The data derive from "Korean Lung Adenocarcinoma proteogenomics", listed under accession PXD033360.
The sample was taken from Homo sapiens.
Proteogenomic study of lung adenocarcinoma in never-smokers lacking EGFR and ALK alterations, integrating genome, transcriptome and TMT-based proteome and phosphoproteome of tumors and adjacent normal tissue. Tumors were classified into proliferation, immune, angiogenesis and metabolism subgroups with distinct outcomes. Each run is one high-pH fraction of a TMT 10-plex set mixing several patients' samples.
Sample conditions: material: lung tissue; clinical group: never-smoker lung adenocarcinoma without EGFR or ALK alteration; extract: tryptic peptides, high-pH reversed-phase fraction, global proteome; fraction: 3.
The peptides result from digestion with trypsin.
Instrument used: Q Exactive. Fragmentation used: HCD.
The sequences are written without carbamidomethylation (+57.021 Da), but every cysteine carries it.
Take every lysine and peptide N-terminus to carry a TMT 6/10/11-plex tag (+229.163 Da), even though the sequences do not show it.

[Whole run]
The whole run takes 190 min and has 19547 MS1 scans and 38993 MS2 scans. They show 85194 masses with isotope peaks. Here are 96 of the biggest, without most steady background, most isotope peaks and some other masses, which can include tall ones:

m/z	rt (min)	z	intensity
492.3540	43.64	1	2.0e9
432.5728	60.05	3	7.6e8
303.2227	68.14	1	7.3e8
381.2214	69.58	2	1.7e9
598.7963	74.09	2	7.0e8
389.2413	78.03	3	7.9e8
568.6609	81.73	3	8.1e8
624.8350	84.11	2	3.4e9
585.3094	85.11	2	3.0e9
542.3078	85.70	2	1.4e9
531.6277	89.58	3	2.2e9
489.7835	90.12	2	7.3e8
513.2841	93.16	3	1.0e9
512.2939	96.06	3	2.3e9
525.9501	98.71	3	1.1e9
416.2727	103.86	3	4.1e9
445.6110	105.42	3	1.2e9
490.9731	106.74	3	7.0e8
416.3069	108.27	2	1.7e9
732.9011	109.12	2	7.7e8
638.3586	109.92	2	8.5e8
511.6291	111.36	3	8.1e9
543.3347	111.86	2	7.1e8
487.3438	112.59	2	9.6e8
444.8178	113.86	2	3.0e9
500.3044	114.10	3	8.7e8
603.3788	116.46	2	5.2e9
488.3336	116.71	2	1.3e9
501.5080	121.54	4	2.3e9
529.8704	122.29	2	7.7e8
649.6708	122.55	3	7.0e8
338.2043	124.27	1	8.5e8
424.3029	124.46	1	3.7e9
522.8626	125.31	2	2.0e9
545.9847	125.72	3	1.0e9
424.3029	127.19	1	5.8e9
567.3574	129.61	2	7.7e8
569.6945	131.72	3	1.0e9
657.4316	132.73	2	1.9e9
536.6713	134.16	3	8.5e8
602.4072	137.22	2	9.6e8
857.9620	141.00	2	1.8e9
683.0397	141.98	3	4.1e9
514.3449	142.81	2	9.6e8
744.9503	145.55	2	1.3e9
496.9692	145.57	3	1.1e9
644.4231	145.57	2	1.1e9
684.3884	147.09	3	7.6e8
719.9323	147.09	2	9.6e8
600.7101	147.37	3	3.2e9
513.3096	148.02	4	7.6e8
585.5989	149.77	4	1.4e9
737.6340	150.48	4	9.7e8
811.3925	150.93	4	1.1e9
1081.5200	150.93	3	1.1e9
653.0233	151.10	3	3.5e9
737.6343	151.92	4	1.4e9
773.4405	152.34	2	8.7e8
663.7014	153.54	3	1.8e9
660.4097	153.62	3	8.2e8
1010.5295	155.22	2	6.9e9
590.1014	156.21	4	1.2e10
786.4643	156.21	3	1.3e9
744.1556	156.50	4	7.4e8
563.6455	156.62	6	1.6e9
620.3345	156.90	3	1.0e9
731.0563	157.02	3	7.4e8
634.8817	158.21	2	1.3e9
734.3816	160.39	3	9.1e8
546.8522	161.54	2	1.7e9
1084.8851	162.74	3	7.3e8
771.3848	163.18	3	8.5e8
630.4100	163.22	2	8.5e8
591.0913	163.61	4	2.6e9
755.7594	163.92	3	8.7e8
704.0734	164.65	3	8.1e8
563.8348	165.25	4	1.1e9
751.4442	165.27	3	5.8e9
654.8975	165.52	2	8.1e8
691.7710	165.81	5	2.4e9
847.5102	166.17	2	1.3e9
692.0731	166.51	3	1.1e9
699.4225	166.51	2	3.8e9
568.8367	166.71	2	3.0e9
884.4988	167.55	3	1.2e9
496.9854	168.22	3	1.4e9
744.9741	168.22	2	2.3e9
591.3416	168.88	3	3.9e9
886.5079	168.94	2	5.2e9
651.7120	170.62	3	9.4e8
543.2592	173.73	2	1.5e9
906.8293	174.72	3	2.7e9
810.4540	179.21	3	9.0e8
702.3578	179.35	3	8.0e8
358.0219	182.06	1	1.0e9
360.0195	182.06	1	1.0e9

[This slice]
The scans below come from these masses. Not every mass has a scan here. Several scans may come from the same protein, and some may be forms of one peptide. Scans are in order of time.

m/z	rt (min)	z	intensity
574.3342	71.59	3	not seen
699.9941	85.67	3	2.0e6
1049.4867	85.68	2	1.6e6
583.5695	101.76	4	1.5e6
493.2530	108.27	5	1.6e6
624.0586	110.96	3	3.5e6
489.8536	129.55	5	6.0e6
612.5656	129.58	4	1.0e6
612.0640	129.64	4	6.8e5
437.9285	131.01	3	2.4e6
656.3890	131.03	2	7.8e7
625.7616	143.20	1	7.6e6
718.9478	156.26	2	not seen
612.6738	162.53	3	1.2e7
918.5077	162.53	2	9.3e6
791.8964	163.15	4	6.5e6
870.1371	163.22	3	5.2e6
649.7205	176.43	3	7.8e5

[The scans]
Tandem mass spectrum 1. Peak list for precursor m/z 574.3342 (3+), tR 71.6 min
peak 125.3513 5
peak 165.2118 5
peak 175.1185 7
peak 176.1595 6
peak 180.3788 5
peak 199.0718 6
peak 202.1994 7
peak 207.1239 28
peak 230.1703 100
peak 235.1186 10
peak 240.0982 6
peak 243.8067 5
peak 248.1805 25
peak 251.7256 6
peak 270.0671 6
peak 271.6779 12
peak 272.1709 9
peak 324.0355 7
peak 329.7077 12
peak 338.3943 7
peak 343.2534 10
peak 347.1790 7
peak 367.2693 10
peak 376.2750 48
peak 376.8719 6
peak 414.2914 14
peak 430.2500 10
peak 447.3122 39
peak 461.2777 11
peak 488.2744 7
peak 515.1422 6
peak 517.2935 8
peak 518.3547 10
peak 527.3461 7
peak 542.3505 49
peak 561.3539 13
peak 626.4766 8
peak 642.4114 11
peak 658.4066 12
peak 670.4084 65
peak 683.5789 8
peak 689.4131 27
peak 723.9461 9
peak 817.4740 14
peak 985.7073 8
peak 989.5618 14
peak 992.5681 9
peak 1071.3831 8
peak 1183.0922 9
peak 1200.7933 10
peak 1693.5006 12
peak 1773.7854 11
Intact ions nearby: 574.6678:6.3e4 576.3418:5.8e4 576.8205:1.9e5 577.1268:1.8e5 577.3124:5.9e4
Sequence: LAQQPHQNQAK - 95%
Annotation: 376.28 -> y1 | 447.31 -> y2 | 689.41 -> y4 | 817.47 -> y5 | 343.25 -> b1 | 414.29 -> b2 | 542.35 -> b3 | 670.41 -> b4 | 642.41 -> a4 | 230.17 -> intact tag

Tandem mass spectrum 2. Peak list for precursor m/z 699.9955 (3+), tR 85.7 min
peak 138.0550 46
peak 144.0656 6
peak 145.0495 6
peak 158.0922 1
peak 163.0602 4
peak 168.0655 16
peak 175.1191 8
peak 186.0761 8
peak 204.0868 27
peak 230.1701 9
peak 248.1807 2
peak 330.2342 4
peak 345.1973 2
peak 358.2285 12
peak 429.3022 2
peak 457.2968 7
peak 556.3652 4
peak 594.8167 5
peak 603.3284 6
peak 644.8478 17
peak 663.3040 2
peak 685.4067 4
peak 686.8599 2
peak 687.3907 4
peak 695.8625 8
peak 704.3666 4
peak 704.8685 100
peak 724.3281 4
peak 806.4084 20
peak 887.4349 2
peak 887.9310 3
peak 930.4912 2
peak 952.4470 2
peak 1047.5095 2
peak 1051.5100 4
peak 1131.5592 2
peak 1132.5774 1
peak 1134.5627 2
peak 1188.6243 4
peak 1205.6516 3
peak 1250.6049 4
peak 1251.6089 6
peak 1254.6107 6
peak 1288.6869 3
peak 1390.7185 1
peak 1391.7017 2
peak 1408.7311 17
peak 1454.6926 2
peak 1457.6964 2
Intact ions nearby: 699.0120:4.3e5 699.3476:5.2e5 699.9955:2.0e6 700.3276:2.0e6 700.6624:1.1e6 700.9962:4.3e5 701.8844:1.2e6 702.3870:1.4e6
Sequence: QVVEN(HexNAc2Hex3)MTR - 90%
Annotation: 175.12 -> y1 | 358.23 -> b1 | 457.30 -> b2 | 556.37 -> b3 | 685.41 -> b4 | 930.49 -> b6 | 158.09 -> y1-NH3 | 330.23 -> a1 | 429.30 -> a2 | 138.06 -> HexNAc fragment oxonium | 144.07 -> HexNAc fragment oxonium | 168.07 -> HexNAc-2H2O oxonium | 186.08 -> HexNAc-H2O oxonium | 204.09 -> HexNAc oxonium | 603.33 -> Y0 2+ | 704.87 -> Y1 2+ | 806.41 -> Y2 2+ | 887.43 -> Y3 2+ | 1205.65 -> Y0 | 1408.73 -> Y1 | 230.17 -> intact tag | 887.93 -> Y3 2+ M+1

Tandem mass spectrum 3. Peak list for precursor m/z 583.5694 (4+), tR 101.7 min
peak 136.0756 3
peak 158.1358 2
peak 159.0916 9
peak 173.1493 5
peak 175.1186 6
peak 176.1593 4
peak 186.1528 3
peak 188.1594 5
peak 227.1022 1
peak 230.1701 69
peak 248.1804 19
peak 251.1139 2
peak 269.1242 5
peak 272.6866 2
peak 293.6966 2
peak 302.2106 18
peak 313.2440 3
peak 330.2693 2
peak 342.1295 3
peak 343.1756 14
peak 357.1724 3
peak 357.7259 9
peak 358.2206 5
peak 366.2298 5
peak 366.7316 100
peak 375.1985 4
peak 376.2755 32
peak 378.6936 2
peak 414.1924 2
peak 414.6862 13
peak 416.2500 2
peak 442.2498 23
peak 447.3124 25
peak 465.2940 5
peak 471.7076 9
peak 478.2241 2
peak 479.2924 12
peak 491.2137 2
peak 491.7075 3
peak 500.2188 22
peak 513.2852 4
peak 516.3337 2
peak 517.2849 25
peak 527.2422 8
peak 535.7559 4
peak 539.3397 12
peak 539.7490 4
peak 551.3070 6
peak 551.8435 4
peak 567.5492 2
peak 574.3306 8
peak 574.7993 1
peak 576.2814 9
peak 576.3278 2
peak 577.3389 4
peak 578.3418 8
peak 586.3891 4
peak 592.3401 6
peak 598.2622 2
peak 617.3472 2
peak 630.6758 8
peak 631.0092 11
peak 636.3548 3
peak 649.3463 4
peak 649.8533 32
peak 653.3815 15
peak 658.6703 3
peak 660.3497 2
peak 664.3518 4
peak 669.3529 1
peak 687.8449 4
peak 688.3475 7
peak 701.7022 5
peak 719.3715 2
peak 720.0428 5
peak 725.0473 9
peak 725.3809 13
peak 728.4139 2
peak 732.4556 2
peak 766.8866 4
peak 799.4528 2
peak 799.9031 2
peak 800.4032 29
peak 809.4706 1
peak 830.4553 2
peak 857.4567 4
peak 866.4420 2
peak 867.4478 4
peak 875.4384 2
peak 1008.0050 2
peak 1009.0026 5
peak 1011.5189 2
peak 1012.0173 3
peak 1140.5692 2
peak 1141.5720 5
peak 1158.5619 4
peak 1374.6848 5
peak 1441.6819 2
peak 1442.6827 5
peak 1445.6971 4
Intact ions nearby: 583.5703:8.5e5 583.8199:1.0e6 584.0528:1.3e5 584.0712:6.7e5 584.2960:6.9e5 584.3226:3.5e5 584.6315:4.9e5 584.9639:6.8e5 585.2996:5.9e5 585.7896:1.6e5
Sequence: PDASKPEDWDERAK - 99%
Annotation: 376.28 -> y1 | 447.31 -> y2 | 302.21 -> y3 2+ | 732.46 -> y4 | 366.73 -> y4 2+ | 517.28 -> y6 2+ | 574.80 -> y7 2+ | 1374.68 -> y9 | 687.84 -> y9 2+ | 630.68 -> y12 3+ | 442.25 -> b2 | 513.29 -> b3 | 479.29 -> b5 2+ | 592.34 -> b7 2+ | 649.85 -> b8 2+ | 800.40 -> b10 2+ | 586.39 -> y3-NH3 | 293.70 -> y3-NH3 2+ | 357.73 -> y4-H2O 2+ | 358.22 -> y4-NH3 2+ | 830.46 -> y5-NH3 | 227.10 -> int PE | 342.13 -> int PED | 516.33 -> int ASK | 159.09 -> imm W | 230.17 -> intact tag | 631.01 -> y12 3+ M+1 | 688.35 -> y9 2+ M+1

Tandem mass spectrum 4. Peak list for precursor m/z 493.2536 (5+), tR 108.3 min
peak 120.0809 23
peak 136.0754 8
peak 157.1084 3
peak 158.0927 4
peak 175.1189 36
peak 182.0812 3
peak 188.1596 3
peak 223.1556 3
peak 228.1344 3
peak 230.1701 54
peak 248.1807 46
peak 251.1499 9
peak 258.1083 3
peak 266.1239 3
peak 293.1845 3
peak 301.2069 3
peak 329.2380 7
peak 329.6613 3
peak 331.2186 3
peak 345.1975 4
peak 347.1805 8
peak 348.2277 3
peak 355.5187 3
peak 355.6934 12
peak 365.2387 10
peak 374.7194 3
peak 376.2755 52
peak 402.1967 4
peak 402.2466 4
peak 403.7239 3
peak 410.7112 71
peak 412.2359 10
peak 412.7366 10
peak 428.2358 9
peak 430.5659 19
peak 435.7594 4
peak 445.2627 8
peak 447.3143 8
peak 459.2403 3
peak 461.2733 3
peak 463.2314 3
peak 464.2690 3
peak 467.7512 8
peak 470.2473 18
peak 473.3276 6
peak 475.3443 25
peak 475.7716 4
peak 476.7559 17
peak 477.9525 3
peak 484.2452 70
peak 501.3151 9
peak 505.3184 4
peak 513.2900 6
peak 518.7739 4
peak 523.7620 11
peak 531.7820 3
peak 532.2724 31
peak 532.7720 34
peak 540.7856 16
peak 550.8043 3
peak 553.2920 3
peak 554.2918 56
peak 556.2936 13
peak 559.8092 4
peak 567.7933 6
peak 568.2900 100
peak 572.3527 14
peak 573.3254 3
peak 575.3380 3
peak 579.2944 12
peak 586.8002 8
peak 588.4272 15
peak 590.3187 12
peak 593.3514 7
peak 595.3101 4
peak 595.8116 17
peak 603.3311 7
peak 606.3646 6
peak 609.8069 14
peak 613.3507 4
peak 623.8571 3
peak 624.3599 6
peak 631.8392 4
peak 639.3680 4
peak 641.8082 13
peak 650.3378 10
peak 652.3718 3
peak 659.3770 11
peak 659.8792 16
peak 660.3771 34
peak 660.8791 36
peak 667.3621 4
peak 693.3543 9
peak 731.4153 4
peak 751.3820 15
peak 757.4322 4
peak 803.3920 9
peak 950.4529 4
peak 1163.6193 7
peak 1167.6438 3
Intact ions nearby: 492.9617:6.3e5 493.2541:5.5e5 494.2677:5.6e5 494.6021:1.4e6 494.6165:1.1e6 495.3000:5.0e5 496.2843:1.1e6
Sequence: DGFRDFPAM(ox)VQELHQGGRR picked at isotope +1 - 99%
Annotation: 175.12 -> y1 | 331.22 -> y2 | 445.26 -> y4 | 573.33 -> y5 | 355.69 -> y6 2+ | 412.24 -> y7 2+ | 476.76 -> y8 2+ | 540.79 -> y9 2+ | 590.32 -> y10 2+ | 345.20 -> b1 | 410.71 -> b5 2+ | 484.25 -> b6 2+ | 532.77 -> b7 2+ | 568.29 -> b8 2+ | 641.81 -> b9 2+ | 157.11 -> y1-H2O | 158.09 -> y1-NH3 | 428.24 -> y4-NH3 | 556.29 -> y5-NH3 | 693.35 -> y6-NH3 | 347.18 -> y6-NH3 2+ | 403.72 -> y7-NH3 2+ | 467.75 -> y8-H2O 2+ | 531.78 -> y9-H2O 2+ | 532.27 -> y9-NH3 2+ | 803.39 -> b5-NH3 | 402.20 -> b5-NH3 2+ | 950.45 -> b6-NH3 | 523.76 -> b7-H2O 2+ | 223.16 -> int LH-CO | 228.13 -> int VQ | 251.15 -> int LH | 258.11 -> int QE | 266.12 -> int HQ | 120.08 -> imm F | 230.17 -> intact tag | 412.74 -> y7 2+ M+1

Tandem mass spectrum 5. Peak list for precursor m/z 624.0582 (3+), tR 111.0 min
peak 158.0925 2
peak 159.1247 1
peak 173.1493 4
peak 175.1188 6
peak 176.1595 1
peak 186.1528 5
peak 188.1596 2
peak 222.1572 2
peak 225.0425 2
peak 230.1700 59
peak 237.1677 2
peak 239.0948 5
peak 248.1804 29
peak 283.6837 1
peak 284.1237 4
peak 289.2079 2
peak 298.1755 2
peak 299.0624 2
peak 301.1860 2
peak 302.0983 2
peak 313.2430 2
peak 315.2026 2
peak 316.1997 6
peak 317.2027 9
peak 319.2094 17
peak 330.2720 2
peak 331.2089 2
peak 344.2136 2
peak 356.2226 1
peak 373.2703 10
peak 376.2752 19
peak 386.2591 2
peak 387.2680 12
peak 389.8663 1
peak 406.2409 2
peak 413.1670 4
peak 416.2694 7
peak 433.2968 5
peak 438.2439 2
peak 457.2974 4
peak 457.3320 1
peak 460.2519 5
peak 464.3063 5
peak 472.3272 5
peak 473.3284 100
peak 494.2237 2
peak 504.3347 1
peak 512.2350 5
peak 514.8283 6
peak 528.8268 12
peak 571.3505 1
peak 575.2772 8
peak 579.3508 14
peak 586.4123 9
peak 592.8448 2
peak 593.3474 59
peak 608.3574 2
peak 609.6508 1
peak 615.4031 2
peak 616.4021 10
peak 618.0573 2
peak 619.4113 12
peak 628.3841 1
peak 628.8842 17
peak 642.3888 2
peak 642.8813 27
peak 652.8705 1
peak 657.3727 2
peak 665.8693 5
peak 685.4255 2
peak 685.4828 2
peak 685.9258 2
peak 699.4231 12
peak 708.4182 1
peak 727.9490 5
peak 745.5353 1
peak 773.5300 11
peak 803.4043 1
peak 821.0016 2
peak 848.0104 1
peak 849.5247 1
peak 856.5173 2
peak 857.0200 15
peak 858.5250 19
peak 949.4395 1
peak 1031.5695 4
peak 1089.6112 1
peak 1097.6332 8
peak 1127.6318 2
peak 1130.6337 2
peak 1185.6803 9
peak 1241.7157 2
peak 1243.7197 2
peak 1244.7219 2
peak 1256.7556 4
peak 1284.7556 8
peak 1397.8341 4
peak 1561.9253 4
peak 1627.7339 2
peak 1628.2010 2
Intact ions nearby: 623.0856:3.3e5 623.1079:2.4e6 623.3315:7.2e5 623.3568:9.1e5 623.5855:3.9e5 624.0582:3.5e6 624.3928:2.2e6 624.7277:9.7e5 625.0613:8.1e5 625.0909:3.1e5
Sequence: SVKPGEEVIPK - 99%
Annotation: 376.28 -> y1 | 473.33 -> y2 | 237.17 -> y2 2+ | 586.41 -> y3 | 685.48 -> y4 | 1097.63 -> y8 | 727.95 -> y9 2+ | 317.20 -> b1 | 416.27 -> b2 | 773.53 -> b3 | 387.27 -> b3 2+ | 464.31 -> b5 2+ | 528.83 -> b6 2+ | 1185.68 -> b7 | 593.35 -> b7 2+ | 1284.76 -> b8 | 642.88 -> b8 2+ | 1397.83 -> b9 | 699.42 -> b9 2+ | 289.21 -> a1 | 745.54 -> a3 | 1256.76 -> a8 | 618.06 -> precursor-H2O 3+ | 284.12 -> int PGE | 413.17 -> int PGEE | 457.33 -> int VK | 512.24 -> int PGEEV | 230.17 -> intact tag

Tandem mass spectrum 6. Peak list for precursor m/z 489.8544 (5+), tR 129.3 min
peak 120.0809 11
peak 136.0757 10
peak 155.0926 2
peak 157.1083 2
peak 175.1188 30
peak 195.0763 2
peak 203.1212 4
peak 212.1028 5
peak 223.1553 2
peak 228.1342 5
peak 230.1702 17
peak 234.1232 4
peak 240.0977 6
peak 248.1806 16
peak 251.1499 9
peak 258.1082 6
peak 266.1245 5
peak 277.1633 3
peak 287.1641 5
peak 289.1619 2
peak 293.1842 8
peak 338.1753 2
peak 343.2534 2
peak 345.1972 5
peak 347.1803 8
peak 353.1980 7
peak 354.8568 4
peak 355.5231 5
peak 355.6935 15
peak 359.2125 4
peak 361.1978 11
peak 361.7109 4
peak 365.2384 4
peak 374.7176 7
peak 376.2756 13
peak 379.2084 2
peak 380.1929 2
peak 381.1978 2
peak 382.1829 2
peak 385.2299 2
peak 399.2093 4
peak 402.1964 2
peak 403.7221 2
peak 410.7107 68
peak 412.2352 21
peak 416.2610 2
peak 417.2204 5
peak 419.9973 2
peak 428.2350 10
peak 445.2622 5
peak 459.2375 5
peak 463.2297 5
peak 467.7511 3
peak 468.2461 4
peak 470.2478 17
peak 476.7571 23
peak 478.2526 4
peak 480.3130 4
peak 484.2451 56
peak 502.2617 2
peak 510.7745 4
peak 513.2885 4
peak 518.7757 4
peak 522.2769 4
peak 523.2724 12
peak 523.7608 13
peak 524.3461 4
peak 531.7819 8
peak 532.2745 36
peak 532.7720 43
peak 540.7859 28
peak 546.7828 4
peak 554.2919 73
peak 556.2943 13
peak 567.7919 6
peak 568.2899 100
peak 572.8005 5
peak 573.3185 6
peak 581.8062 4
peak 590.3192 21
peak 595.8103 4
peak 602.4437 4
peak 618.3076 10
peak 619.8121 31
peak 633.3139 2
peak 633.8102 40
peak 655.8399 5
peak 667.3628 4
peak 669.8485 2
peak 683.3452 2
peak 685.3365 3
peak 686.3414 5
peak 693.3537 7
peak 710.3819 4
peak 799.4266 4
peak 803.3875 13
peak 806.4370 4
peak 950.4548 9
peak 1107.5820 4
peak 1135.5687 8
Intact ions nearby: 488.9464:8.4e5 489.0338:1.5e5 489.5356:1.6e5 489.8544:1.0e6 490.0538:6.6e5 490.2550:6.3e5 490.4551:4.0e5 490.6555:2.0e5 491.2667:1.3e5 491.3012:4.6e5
Sequence: DGFRDFPAMVQELHQGGRR - 99%
Annotation: 175.12 -> y1 | 445.26 -> y4 | 573.32 -> y5 | 287.16 -> y5 2+ | 710.38 -> y6 | 355.69 -> y6 2+ | 412.24 -> y7 2+ | 476.76 -> y8 2+ | 540.79 -> y9 2+ | 590.32 -> y10 2+ | 655.84 -> y11 2+ | 345.20 -> b1 | 353.20 -> b4 2+ | 410.71 -> b5 2+ | 484.25 -> b6 2+ | 532.77 -> b7 2+ | 1135.57 -> b8 | 568.29 -> b8 2+ | 633.81 -> b9 2+ | 683.35 -> b10 2+ | 157.11 -> y1-H2O | 428.24 -> y4-NH3 | 556.29 -> y5-NH3 | 693.35 -> y6-NH3 | 347.18 -> y6-NH3 2+ | 806.44 -> y7-NH3 | 403.72 -> y7-NH3 2+ | 467.75 -> y8-H2O 2+ | 468.25 -> y8-NH3 2+ | 531.78 -> y9-H2O 2+ | 532.27 -> y9-NH3 2+ | 581.81 -> y10-NH3 2+ | 803.39 -> b5-NH3 | 402.20 -> b5-NH3 2+ | 950.45 -> b6-NH3 | 523.76 -> b7-H2O 2+ | 1107.58 -> a8 | 223.16 -> int LH-CO | 228.13 -> int VQ | 240.10 -> int QE-H2O | 251.15 -> int LH | 258.11 -> int QE | 266.12 -> int HQ | 361.20 -> int GFR | 379.21 -> int LHQ | 380.19 -> int ELH | 399.21 -> int QGGR | 120.08 -> imm F | 230.17 -> intact tag

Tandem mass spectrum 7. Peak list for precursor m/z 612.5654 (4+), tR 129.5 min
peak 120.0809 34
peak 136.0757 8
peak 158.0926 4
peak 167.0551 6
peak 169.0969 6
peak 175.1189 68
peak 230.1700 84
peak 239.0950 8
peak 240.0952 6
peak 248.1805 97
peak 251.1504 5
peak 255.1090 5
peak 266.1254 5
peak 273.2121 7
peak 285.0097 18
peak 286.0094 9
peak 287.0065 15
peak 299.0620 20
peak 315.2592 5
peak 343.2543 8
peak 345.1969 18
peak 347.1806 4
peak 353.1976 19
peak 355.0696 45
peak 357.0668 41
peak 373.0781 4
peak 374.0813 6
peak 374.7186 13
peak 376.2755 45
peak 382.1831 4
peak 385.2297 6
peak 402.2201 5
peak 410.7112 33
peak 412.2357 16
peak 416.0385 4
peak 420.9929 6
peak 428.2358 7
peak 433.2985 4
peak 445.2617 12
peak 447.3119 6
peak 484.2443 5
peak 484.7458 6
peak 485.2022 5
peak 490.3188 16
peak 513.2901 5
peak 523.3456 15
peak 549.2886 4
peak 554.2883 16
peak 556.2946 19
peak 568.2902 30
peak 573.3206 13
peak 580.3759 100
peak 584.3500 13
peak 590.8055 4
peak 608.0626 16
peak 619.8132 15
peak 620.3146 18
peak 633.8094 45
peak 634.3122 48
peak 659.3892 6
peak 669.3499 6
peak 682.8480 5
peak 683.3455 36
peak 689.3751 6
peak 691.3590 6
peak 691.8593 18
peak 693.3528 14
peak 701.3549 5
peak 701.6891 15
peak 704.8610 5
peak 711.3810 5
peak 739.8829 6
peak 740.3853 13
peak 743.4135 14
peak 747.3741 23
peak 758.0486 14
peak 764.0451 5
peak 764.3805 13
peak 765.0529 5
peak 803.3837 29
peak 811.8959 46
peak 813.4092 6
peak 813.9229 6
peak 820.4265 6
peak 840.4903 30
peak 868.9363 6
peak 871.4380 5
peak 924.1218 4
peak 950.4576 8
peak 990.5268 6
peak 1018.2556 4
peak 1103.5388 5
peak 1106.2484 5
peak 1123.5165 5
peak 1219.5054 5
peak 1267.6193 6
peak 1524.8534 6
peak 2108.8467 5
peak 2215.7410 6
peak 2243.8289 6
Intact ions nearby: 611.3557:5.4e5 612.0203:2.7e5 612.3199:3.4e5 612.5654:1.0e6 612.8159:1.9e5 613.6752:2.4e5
Sequence: DGFRDFPAMVQELHQGGRR picked at isotope +2 - 99%
Annotation: 175.12 -> y1 | 445.26 -> y4 | 573.32 -> y5 | 412.24 -> y7 2+ | 691.36 -> y12 2+ | 739.88 -> y13 2+ | 345.20 -> b1 | 402.22 -> b2 | 549.29 -> b3 | 353.20 -> b4 2+ | 410.71 -> b5 2+ | 484.24 -> b6 2+ | 568.29 -> b8 2+ | 633.81 -> b9 2+ | 683.35 -> b10 2+ | 747.37 -> b11 2+ | 811.90 -> b12 2+ | 158.09 -> y1-NH3 | 428.24 -> y4-NH3 | 556.29 -> y5-NH3 | 693.35 -> y6-NH3 | 347.18 -> y6-NH3 2+ | 682.85 -> y12-NH3 2+ | 803.38 -> b5-NH3 | 950.46 -> b6-NH3 | 120.08 -> imm F | 230.17 -> intact tag | 484.75 -> b6 2+ M+1 | 634.31 -> b9 2+ M+1 | 691.86 -> y12 2+ M+1 | 740.39 -> y13 2+ M+1

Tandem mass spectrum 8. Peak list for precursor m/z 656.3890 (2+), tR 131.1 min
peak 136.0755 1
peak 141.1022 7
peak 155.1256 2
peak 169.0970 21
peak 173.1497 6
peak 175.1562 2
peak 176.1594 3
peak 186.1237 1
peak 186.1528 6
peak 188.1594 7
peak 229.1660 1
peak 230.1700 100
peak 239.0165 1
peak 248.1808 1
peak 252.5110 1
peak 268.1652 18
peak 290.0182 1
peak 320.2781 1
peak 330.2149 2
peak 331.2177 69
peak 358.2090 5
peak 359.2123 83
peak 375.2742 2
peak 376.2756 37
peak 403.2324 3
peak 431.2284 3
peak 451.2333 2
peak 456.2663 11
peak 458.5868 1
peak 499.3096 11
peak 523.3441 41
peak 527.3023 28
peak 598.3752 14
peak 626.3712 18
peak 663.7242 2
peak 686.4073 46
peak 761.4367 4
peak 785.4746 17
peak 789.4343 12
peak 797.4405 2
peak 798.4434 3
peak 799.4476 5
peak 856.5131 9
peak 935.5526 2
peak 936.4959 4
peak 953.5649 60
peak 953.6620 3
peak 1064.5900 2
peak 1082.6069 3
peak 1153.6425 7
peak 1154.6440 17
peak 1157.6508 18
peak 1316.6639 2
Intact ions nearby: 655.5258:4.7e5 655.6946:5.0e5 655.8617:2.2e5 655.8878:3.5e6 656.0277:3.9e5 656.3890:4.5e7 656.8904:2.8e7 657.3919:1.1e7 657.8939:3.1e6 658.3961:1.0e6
Sequence: EPAVYFK - 99%
Annotation: 376.28 -> y1 | 523.34 -> y2 | 686.41 -> y3 | 785.47 -> y4 | 856.51 -> y5 | 953.56 -> y6 | 359.21 -> b1 | 456.27 -> b2 | 527.30 -> b3 | 626.37 -> b4 | 789.43 -> b5 | 936.50 -> b6 | 331.22 -> a1 | 499.31 -> a3 | 598.38 -> a4 | 761.44 -> a5 | 141.10 -> int PA-CO | 169.10 -> int PA | 268.17 -> int PAV | 431.23 -> int PAVY | 136.08 -> imm Y | 230.17 -> intact tag

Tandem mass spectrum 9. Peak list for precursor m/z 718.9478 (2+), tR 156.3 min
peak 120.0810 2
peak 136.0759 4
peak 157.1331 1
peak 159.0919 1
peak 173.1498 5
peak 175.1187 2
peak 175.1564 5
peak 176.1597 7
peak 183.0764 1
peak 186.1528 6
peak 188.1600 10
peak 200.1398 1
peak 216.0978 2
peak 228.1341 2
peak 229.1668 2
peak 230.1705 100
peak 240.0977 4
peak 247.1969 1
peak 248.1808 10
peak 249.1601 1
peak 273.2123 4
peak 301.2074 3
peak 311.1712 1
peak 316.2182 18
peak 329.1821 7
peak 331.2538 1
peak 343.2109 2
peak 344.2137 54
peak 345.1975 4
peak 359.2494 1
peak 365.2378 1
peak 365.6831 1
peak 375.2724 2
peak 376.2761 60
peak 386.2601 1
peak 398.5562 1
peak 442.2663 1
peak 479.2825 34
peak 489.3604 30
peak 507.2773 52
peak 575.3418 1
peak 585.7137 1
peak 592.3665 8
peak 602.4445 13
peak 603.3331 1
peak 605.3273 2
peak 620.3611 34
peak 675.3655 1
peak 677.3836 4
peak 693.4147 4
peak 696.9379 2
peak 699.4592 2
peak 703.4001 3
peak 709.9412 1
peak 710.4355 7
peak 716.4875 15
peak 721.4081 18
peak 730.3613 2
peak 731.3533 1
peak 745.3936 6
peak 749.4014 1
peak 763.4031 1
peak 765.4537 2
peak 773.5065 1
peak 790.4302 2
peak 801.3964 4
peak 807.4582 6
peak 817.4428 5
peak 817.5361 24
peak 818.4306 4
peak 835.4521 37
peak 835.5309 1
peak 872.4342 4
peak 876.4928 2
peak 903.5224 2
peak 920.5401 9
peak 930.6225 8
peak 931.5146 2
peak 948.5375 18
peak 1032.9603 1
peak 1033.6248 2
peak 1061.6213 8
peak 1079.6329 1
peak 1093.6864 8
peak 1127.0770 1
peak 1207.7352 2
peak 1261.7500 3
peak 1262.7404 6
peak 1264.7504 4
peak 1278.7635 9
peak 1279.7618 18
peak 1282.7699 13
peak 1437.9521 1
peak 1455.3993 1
Sequence: NYLTNLLK - 99%
Annotation: 376.28 -> y1 | 489.36 -> y2 | 602.44 -> y3 | 716.49 -> y4 | 817.54 -> y5 | 930.62 -> y6 | 1093.69 -> y7 | 344.21 -> b1 | 507.28 -> b2 | 620.36 -> b3 | 721.41 -> b4 | 835.45 -> b5 | 948.54 -> b6 | 1061.62 -> b7 | 359.25 -> y1-NH3 | 699.46 -> y4-NH3 | 603.33 -> b3-NH3 | 703.40 -> b4-H2O | 817.44 -> b5-H2O | 818.43 -> b5-NH3 | 931.51 -> b6-NH3 | 316.22 -> a1 | 479.28 -> a2 | 592.37 -> a3 | 693.41 -> a4 | 807.46 -> a5 | 920.54 -> a6 | 1033.62 -> a7 | 709.94 -> precursor-H2O 2+ | 710.44 -> precursor-NH3 2+ | 200.14 -> int NL-CO | 216.10 -> int TN | 228.13 -> int NL | 311.17 -> int LTN-H2O | 329.18 -> int LTN | 442.27 -> int LTNL | 136.08 -> imm Y | 230.17 -> intact tag

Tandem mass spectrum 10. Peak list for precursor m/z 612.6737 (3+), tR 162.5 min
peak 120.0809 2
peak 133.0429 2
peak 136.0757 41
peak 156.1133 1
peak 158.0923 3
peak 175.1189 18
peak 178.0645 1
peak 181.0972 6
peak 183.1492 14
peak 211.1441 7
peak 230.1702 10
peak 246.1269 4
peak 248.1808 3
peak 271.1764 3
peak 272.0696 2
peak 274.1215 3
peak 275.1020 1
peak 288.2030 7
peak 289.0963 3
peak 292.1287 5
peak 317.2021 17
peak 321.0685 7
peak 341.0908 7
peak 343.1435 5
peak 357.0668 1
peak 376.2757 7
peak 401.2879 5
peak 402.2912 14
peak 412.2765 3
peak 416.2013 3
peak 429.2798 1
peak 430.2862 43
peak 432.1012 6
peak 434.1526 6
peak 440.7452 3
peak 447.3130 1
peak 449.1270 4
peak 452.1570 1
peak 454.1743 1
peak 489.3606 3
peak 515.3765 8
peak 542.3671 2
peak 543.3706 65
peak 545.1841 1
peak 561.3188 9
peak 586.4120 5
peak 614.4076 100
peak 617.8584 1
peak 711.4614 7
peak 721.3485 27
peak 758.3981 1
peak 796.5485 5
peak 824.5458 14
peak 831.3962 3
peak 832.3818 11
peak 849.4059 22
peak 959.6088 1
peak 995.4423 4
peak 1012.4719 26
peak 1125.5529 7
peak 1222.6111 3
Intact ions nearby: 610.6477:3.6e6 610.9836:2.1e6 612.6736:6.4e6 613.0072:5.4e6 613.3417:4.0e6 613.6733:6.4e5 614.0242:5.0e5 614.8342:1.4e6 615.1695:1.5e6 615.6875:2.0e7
Sequence: SILAPLYQCCIIR - 99%
Annotation: 175.12 -> y1 | 288.20 -> y2 | 401.29 -> y3 | 561.32 -> y4 | 721.35 -> y5 | 849.41 -> y6 | 1012.47 -> y7 | 1125.55 -> y8 | 1222.61 -> y9 | 317.20 -> b1 | 430.29 -> b2 | 543.37 -> b3 | 614.41 -> b4 | 711.46 -> b5 | 824.55 -> b6 | 158.09 -> y1-NH3 | 271.18 -> y2-NH3 | 832.38 -> y6-NH3 | 995.44 -> y7-NH3 | 412.28 -> b2-H2O | 402.29 -> a2 | 515.38 -> a3 | 586.41 -> a4 | 796.55 -> a6 | 183.15 -> int PL-CO | 211.14 -> int PL | 246.13 -> int CI-CO | 274.12 -> int CI | 289.10 -> int QC | 292.13 -> int YQ | 321.07 -> int CC | 434.15 -> int CCI | 449.13 -> int QCC | 452.16 -> int YQC | 133.04 -> imm C(cam) | 136.08 -> imm Y | 230.17 -> intact tag

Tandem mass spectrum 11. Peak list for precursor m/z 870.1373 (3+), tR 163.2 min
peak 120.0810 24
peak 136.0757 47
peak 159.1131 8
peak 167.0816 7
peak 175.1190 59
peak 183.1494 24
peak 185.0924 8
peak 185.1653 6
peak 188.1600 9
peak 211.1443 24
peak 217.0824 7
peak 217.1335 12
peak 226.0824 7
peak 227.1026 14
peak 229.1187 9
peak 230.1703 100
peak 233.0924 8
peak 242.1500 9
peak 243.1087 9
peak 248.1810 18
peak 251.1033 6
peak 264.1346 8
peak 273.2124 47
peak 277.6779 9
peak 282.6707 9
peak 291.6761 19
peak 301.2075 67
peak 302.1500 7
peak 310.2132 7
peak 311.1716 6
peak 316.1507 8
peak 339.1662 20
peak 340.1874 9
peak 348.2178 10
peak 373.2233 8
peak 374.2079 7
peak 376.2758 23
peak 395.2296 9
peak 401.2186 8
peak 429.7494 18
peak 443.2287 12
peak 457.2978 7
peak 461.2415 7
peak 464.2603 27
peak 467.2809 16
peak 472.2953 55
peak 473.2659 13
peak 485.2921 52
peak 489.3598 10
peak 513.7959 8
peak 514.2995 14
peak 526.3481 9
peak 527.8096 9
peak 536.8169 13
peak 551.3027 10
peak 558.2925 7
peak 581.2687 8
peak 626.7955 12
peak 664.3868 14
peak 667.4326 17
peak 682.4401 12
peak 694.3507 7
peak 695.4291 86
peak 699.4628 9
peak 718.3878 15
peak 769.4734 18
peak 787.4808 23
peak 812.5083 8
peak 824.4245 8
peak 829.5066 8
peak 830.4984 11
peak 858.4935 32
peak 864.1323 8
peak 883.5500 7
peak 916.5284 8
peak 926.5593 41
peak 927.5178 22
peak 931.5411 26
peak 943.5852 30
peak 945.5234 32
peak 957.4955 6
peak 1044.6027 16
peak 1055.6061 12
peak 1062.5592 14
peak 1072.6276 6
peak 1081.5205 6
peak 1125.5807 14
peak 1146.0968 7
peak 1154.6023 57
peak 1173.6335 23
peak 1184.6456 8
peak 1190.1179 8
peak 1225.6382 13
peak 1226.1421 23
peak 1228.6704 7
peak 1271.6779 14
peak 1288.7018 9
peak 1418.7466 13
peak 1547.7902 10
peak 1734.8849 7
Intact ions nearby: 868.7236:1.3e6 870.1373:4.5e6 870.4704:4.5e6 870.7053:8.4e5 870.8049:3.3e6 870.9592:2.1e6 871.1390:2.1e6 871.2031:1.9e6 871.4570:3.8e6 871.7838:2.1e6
Sequence: APSPLYSVEFSEEPFGVIVRR - 99%
Annotation: 175.12 -> y1 | 699.46 -> y6 | 943.59 -> y8 | 472.30 -> y8 2+ | 1072.63 -> y9 | 536.82 -> y9 2+ | 1288.70 -> y11 | 718.39 -> y12 2+ | 957.50 -> y16 2+ | 1062.56 -> y18 2+ | 1154.60 -> y20 2+ | 301.21 -> b1 | 485.29 -> b3 | 695.43 -> b5 | 858.49 -> b6 | 945.52 -> b7 | 1044.60 -> b8 | 1173.63 -> b9 | 526.35 -> y4-NH3 | 682.44 -> y6-NH3 | 829.51 -> y7-NH3 | 926.56 -> y8-NH3 | 1055.61 -> y9-NH3 | 527.81 -> y9-H2O 2+ | 1184.65 -> y10-NH3 | 1271.68 -> y11-NH3 | 1418.75 -> y12-NH3 | 1547.79 -> y13-NH3 | 1146.10 -> y20-NH3 2+ | 467.28 -> b3-H2O | 927.52 -> b7-H2O | 273.21 -> a1 | 457.30 -> a3 | 667.43 -> a5 | 830.50 -> a6 | 864.13 -> precursor-H2O 3+ | 167.08 -> int PS-H2O | 183.15 -> int PL-CO | 185.09 -> int PS | 211.14 -> int PL | 217.08 -> int SE | 227.10 -> int EP | 229.12 -> int VE | 233.09 -> int YS-H2O | 251.10 -> int YS | 302.15 -> int PFG | 316.15 -> int SVE | 374.21 -> int PLY | 395.23 -> int PSPL | 401.22 -> int PFGV | 461.24 -> int SPLY | 514.30 -> int PFGVI | 558.29 -> int PSPLY | 120.08 -> imm F | 136.08 -> imm Y | 230.17 -> intact tag

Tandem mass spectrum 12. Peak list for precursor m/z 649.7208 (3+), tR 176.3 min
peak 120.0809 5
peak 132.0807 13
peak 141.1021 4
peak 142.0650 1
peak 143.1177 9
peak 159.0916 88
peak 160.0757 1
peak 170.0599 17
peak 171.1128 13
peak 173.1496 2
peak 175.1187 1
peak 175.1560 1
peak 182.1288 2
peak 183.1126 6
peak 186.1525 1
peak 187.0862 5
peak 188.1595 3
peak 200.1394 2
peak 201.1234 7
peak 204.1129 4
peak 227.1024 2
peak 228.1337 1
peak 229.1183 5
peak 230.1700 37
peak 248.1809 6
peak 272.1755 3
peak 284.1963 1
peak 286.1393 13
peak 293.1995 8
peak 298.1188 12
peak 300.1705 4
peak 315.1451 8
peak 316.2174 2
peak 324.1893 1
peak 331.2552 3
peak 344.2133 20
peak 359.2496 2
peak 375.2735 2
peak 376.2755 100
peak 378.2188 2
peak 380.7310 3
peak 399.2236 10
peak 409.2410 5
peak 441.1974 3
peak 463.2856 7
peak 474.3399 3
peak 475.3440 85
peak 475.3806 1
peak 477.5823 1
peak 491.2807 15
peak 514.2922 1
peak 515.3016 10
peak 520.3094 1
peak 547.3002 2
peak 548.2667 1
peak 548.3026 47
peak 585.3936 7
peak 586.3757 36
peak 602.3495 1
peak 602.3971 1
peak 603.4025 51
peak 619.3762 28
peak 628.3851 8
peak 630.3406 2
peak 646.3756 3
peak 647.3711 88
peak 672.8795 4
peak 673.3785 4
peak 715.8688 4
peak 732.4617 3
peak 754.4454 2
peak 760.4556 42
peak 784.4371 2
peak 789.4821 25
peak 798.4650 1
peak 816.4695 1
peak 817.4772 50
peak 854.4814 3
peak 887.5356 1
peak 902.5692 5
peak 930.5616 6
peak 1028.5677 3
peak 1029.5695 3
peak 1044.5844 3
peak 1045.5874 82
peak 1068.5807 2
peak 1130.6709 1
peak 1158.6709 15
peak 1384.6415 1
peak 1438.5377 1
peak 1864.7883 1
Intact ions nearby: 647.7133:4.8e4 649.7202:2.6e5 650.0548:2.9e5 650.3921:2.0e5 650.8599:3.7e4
Sequence: NFGVLGLDLWQVK - 99%
Annotation: 376.28 -> y1 | 475.34 -> y2 | 603.40 -> y3 | 789.48 -> y4 | 902.57 -> y5 | 1130.67 -> y7 | 344.21 -> b1 | 491.28 -> b2 | 548.30 -> b3 | 647.37 -> b4 | 760.46 -> b5 | 817.48 -> b6 | 930.56 -> b7 | 1045.59 -> b8 | 1158.67 -> b9 | 359.25 -> y1-NH3 | 585.39 -> y3-H2O | 586.38 -> y3-NH3 | 630.34 -> b4-NH3 | 1028.57 -> b8-NH3 | 316.22 -> a1 | 463.29 -> a2 | 520.31 -> a3 | 619.38 -> a4 | 732.46 -> a5 | 143.12 -> int LG-CO | 171.11 -> int LG | 200.14 -> int QV-CO | 201.12 -> int LD-CO | 228.13 -> int QV | 229.12 -> int LD | 272.18 -> int LW-CO | 284.20 -> int LGL | 286.14 -> int GLD | 300.17 -> int LW | 315.15 -> int WQ | 399.22 -> int LGLD | 120.08 -> imm F | 159.09 -> imm W | 230.17 -> intact tag | 1029.57 -> b8-NH3 M+1

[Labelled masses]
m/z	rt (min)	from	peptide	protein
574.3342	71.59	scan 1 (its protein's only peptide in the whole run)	LAQQPHQNQAK	NCAPG (rests on one peptide)
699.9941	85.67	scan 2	QVVEN(HexNAc2Hex3)MTR	GAA
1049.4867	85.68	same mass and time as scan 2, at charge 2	QVVEN(HexNAc2Hex3)MTR	GAA
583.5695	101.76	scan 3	PDASKPEDWDERAK	CALR
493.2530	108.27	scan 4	DGFRDFPAM(ox)VQELHQGGRR picked at isotope +1	GAA
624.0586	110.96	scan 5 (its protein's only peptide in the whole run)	SVKPGEEVIPK	AKR1C1 (or a close relative) (rests on one peptide)
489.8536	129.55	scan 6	DGFRDFPAMVQELHQGGRR	GAA
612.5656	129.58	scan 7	DGFRDFPAMVQELHQGGRR picked at isotope +2	GAA
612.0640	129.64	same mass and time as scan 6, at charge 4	DGFRDFPAMVQELHQGGRR	GAA
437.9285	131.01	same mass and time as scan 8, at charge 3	EPAVYFK	CALR
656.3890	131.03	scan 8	EPAVYFK	CALR
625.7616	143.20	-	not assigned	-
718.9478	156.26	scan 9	NYLTNLLK	CUL1
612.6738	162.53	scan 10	SILAPLYQCCIIR	FAM20B
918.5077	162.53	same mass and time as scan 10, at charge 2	SILAPLYQCCIIR	FAM20B
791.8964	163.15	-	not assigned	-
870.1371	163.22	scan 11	APSPLYSVEFSEEPFGVIVRR	GAA
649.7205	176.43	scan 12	NFGVLGLDLWQVK	CALR

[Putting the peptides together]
- Scans 2, 4, 6, 7 and 11: 3 peptides of Lysosomal alpha-glucosidase (GAA, P10253). These scans cover residues 204-224, 386-393 and 419-437 of its 952 residues.
- Scans 3, 8 and 12: 3 peptides of Calreticulin (CALR, P27797). These scans cover residues 18-24, 211-224 and 310-322 of its 417 residues.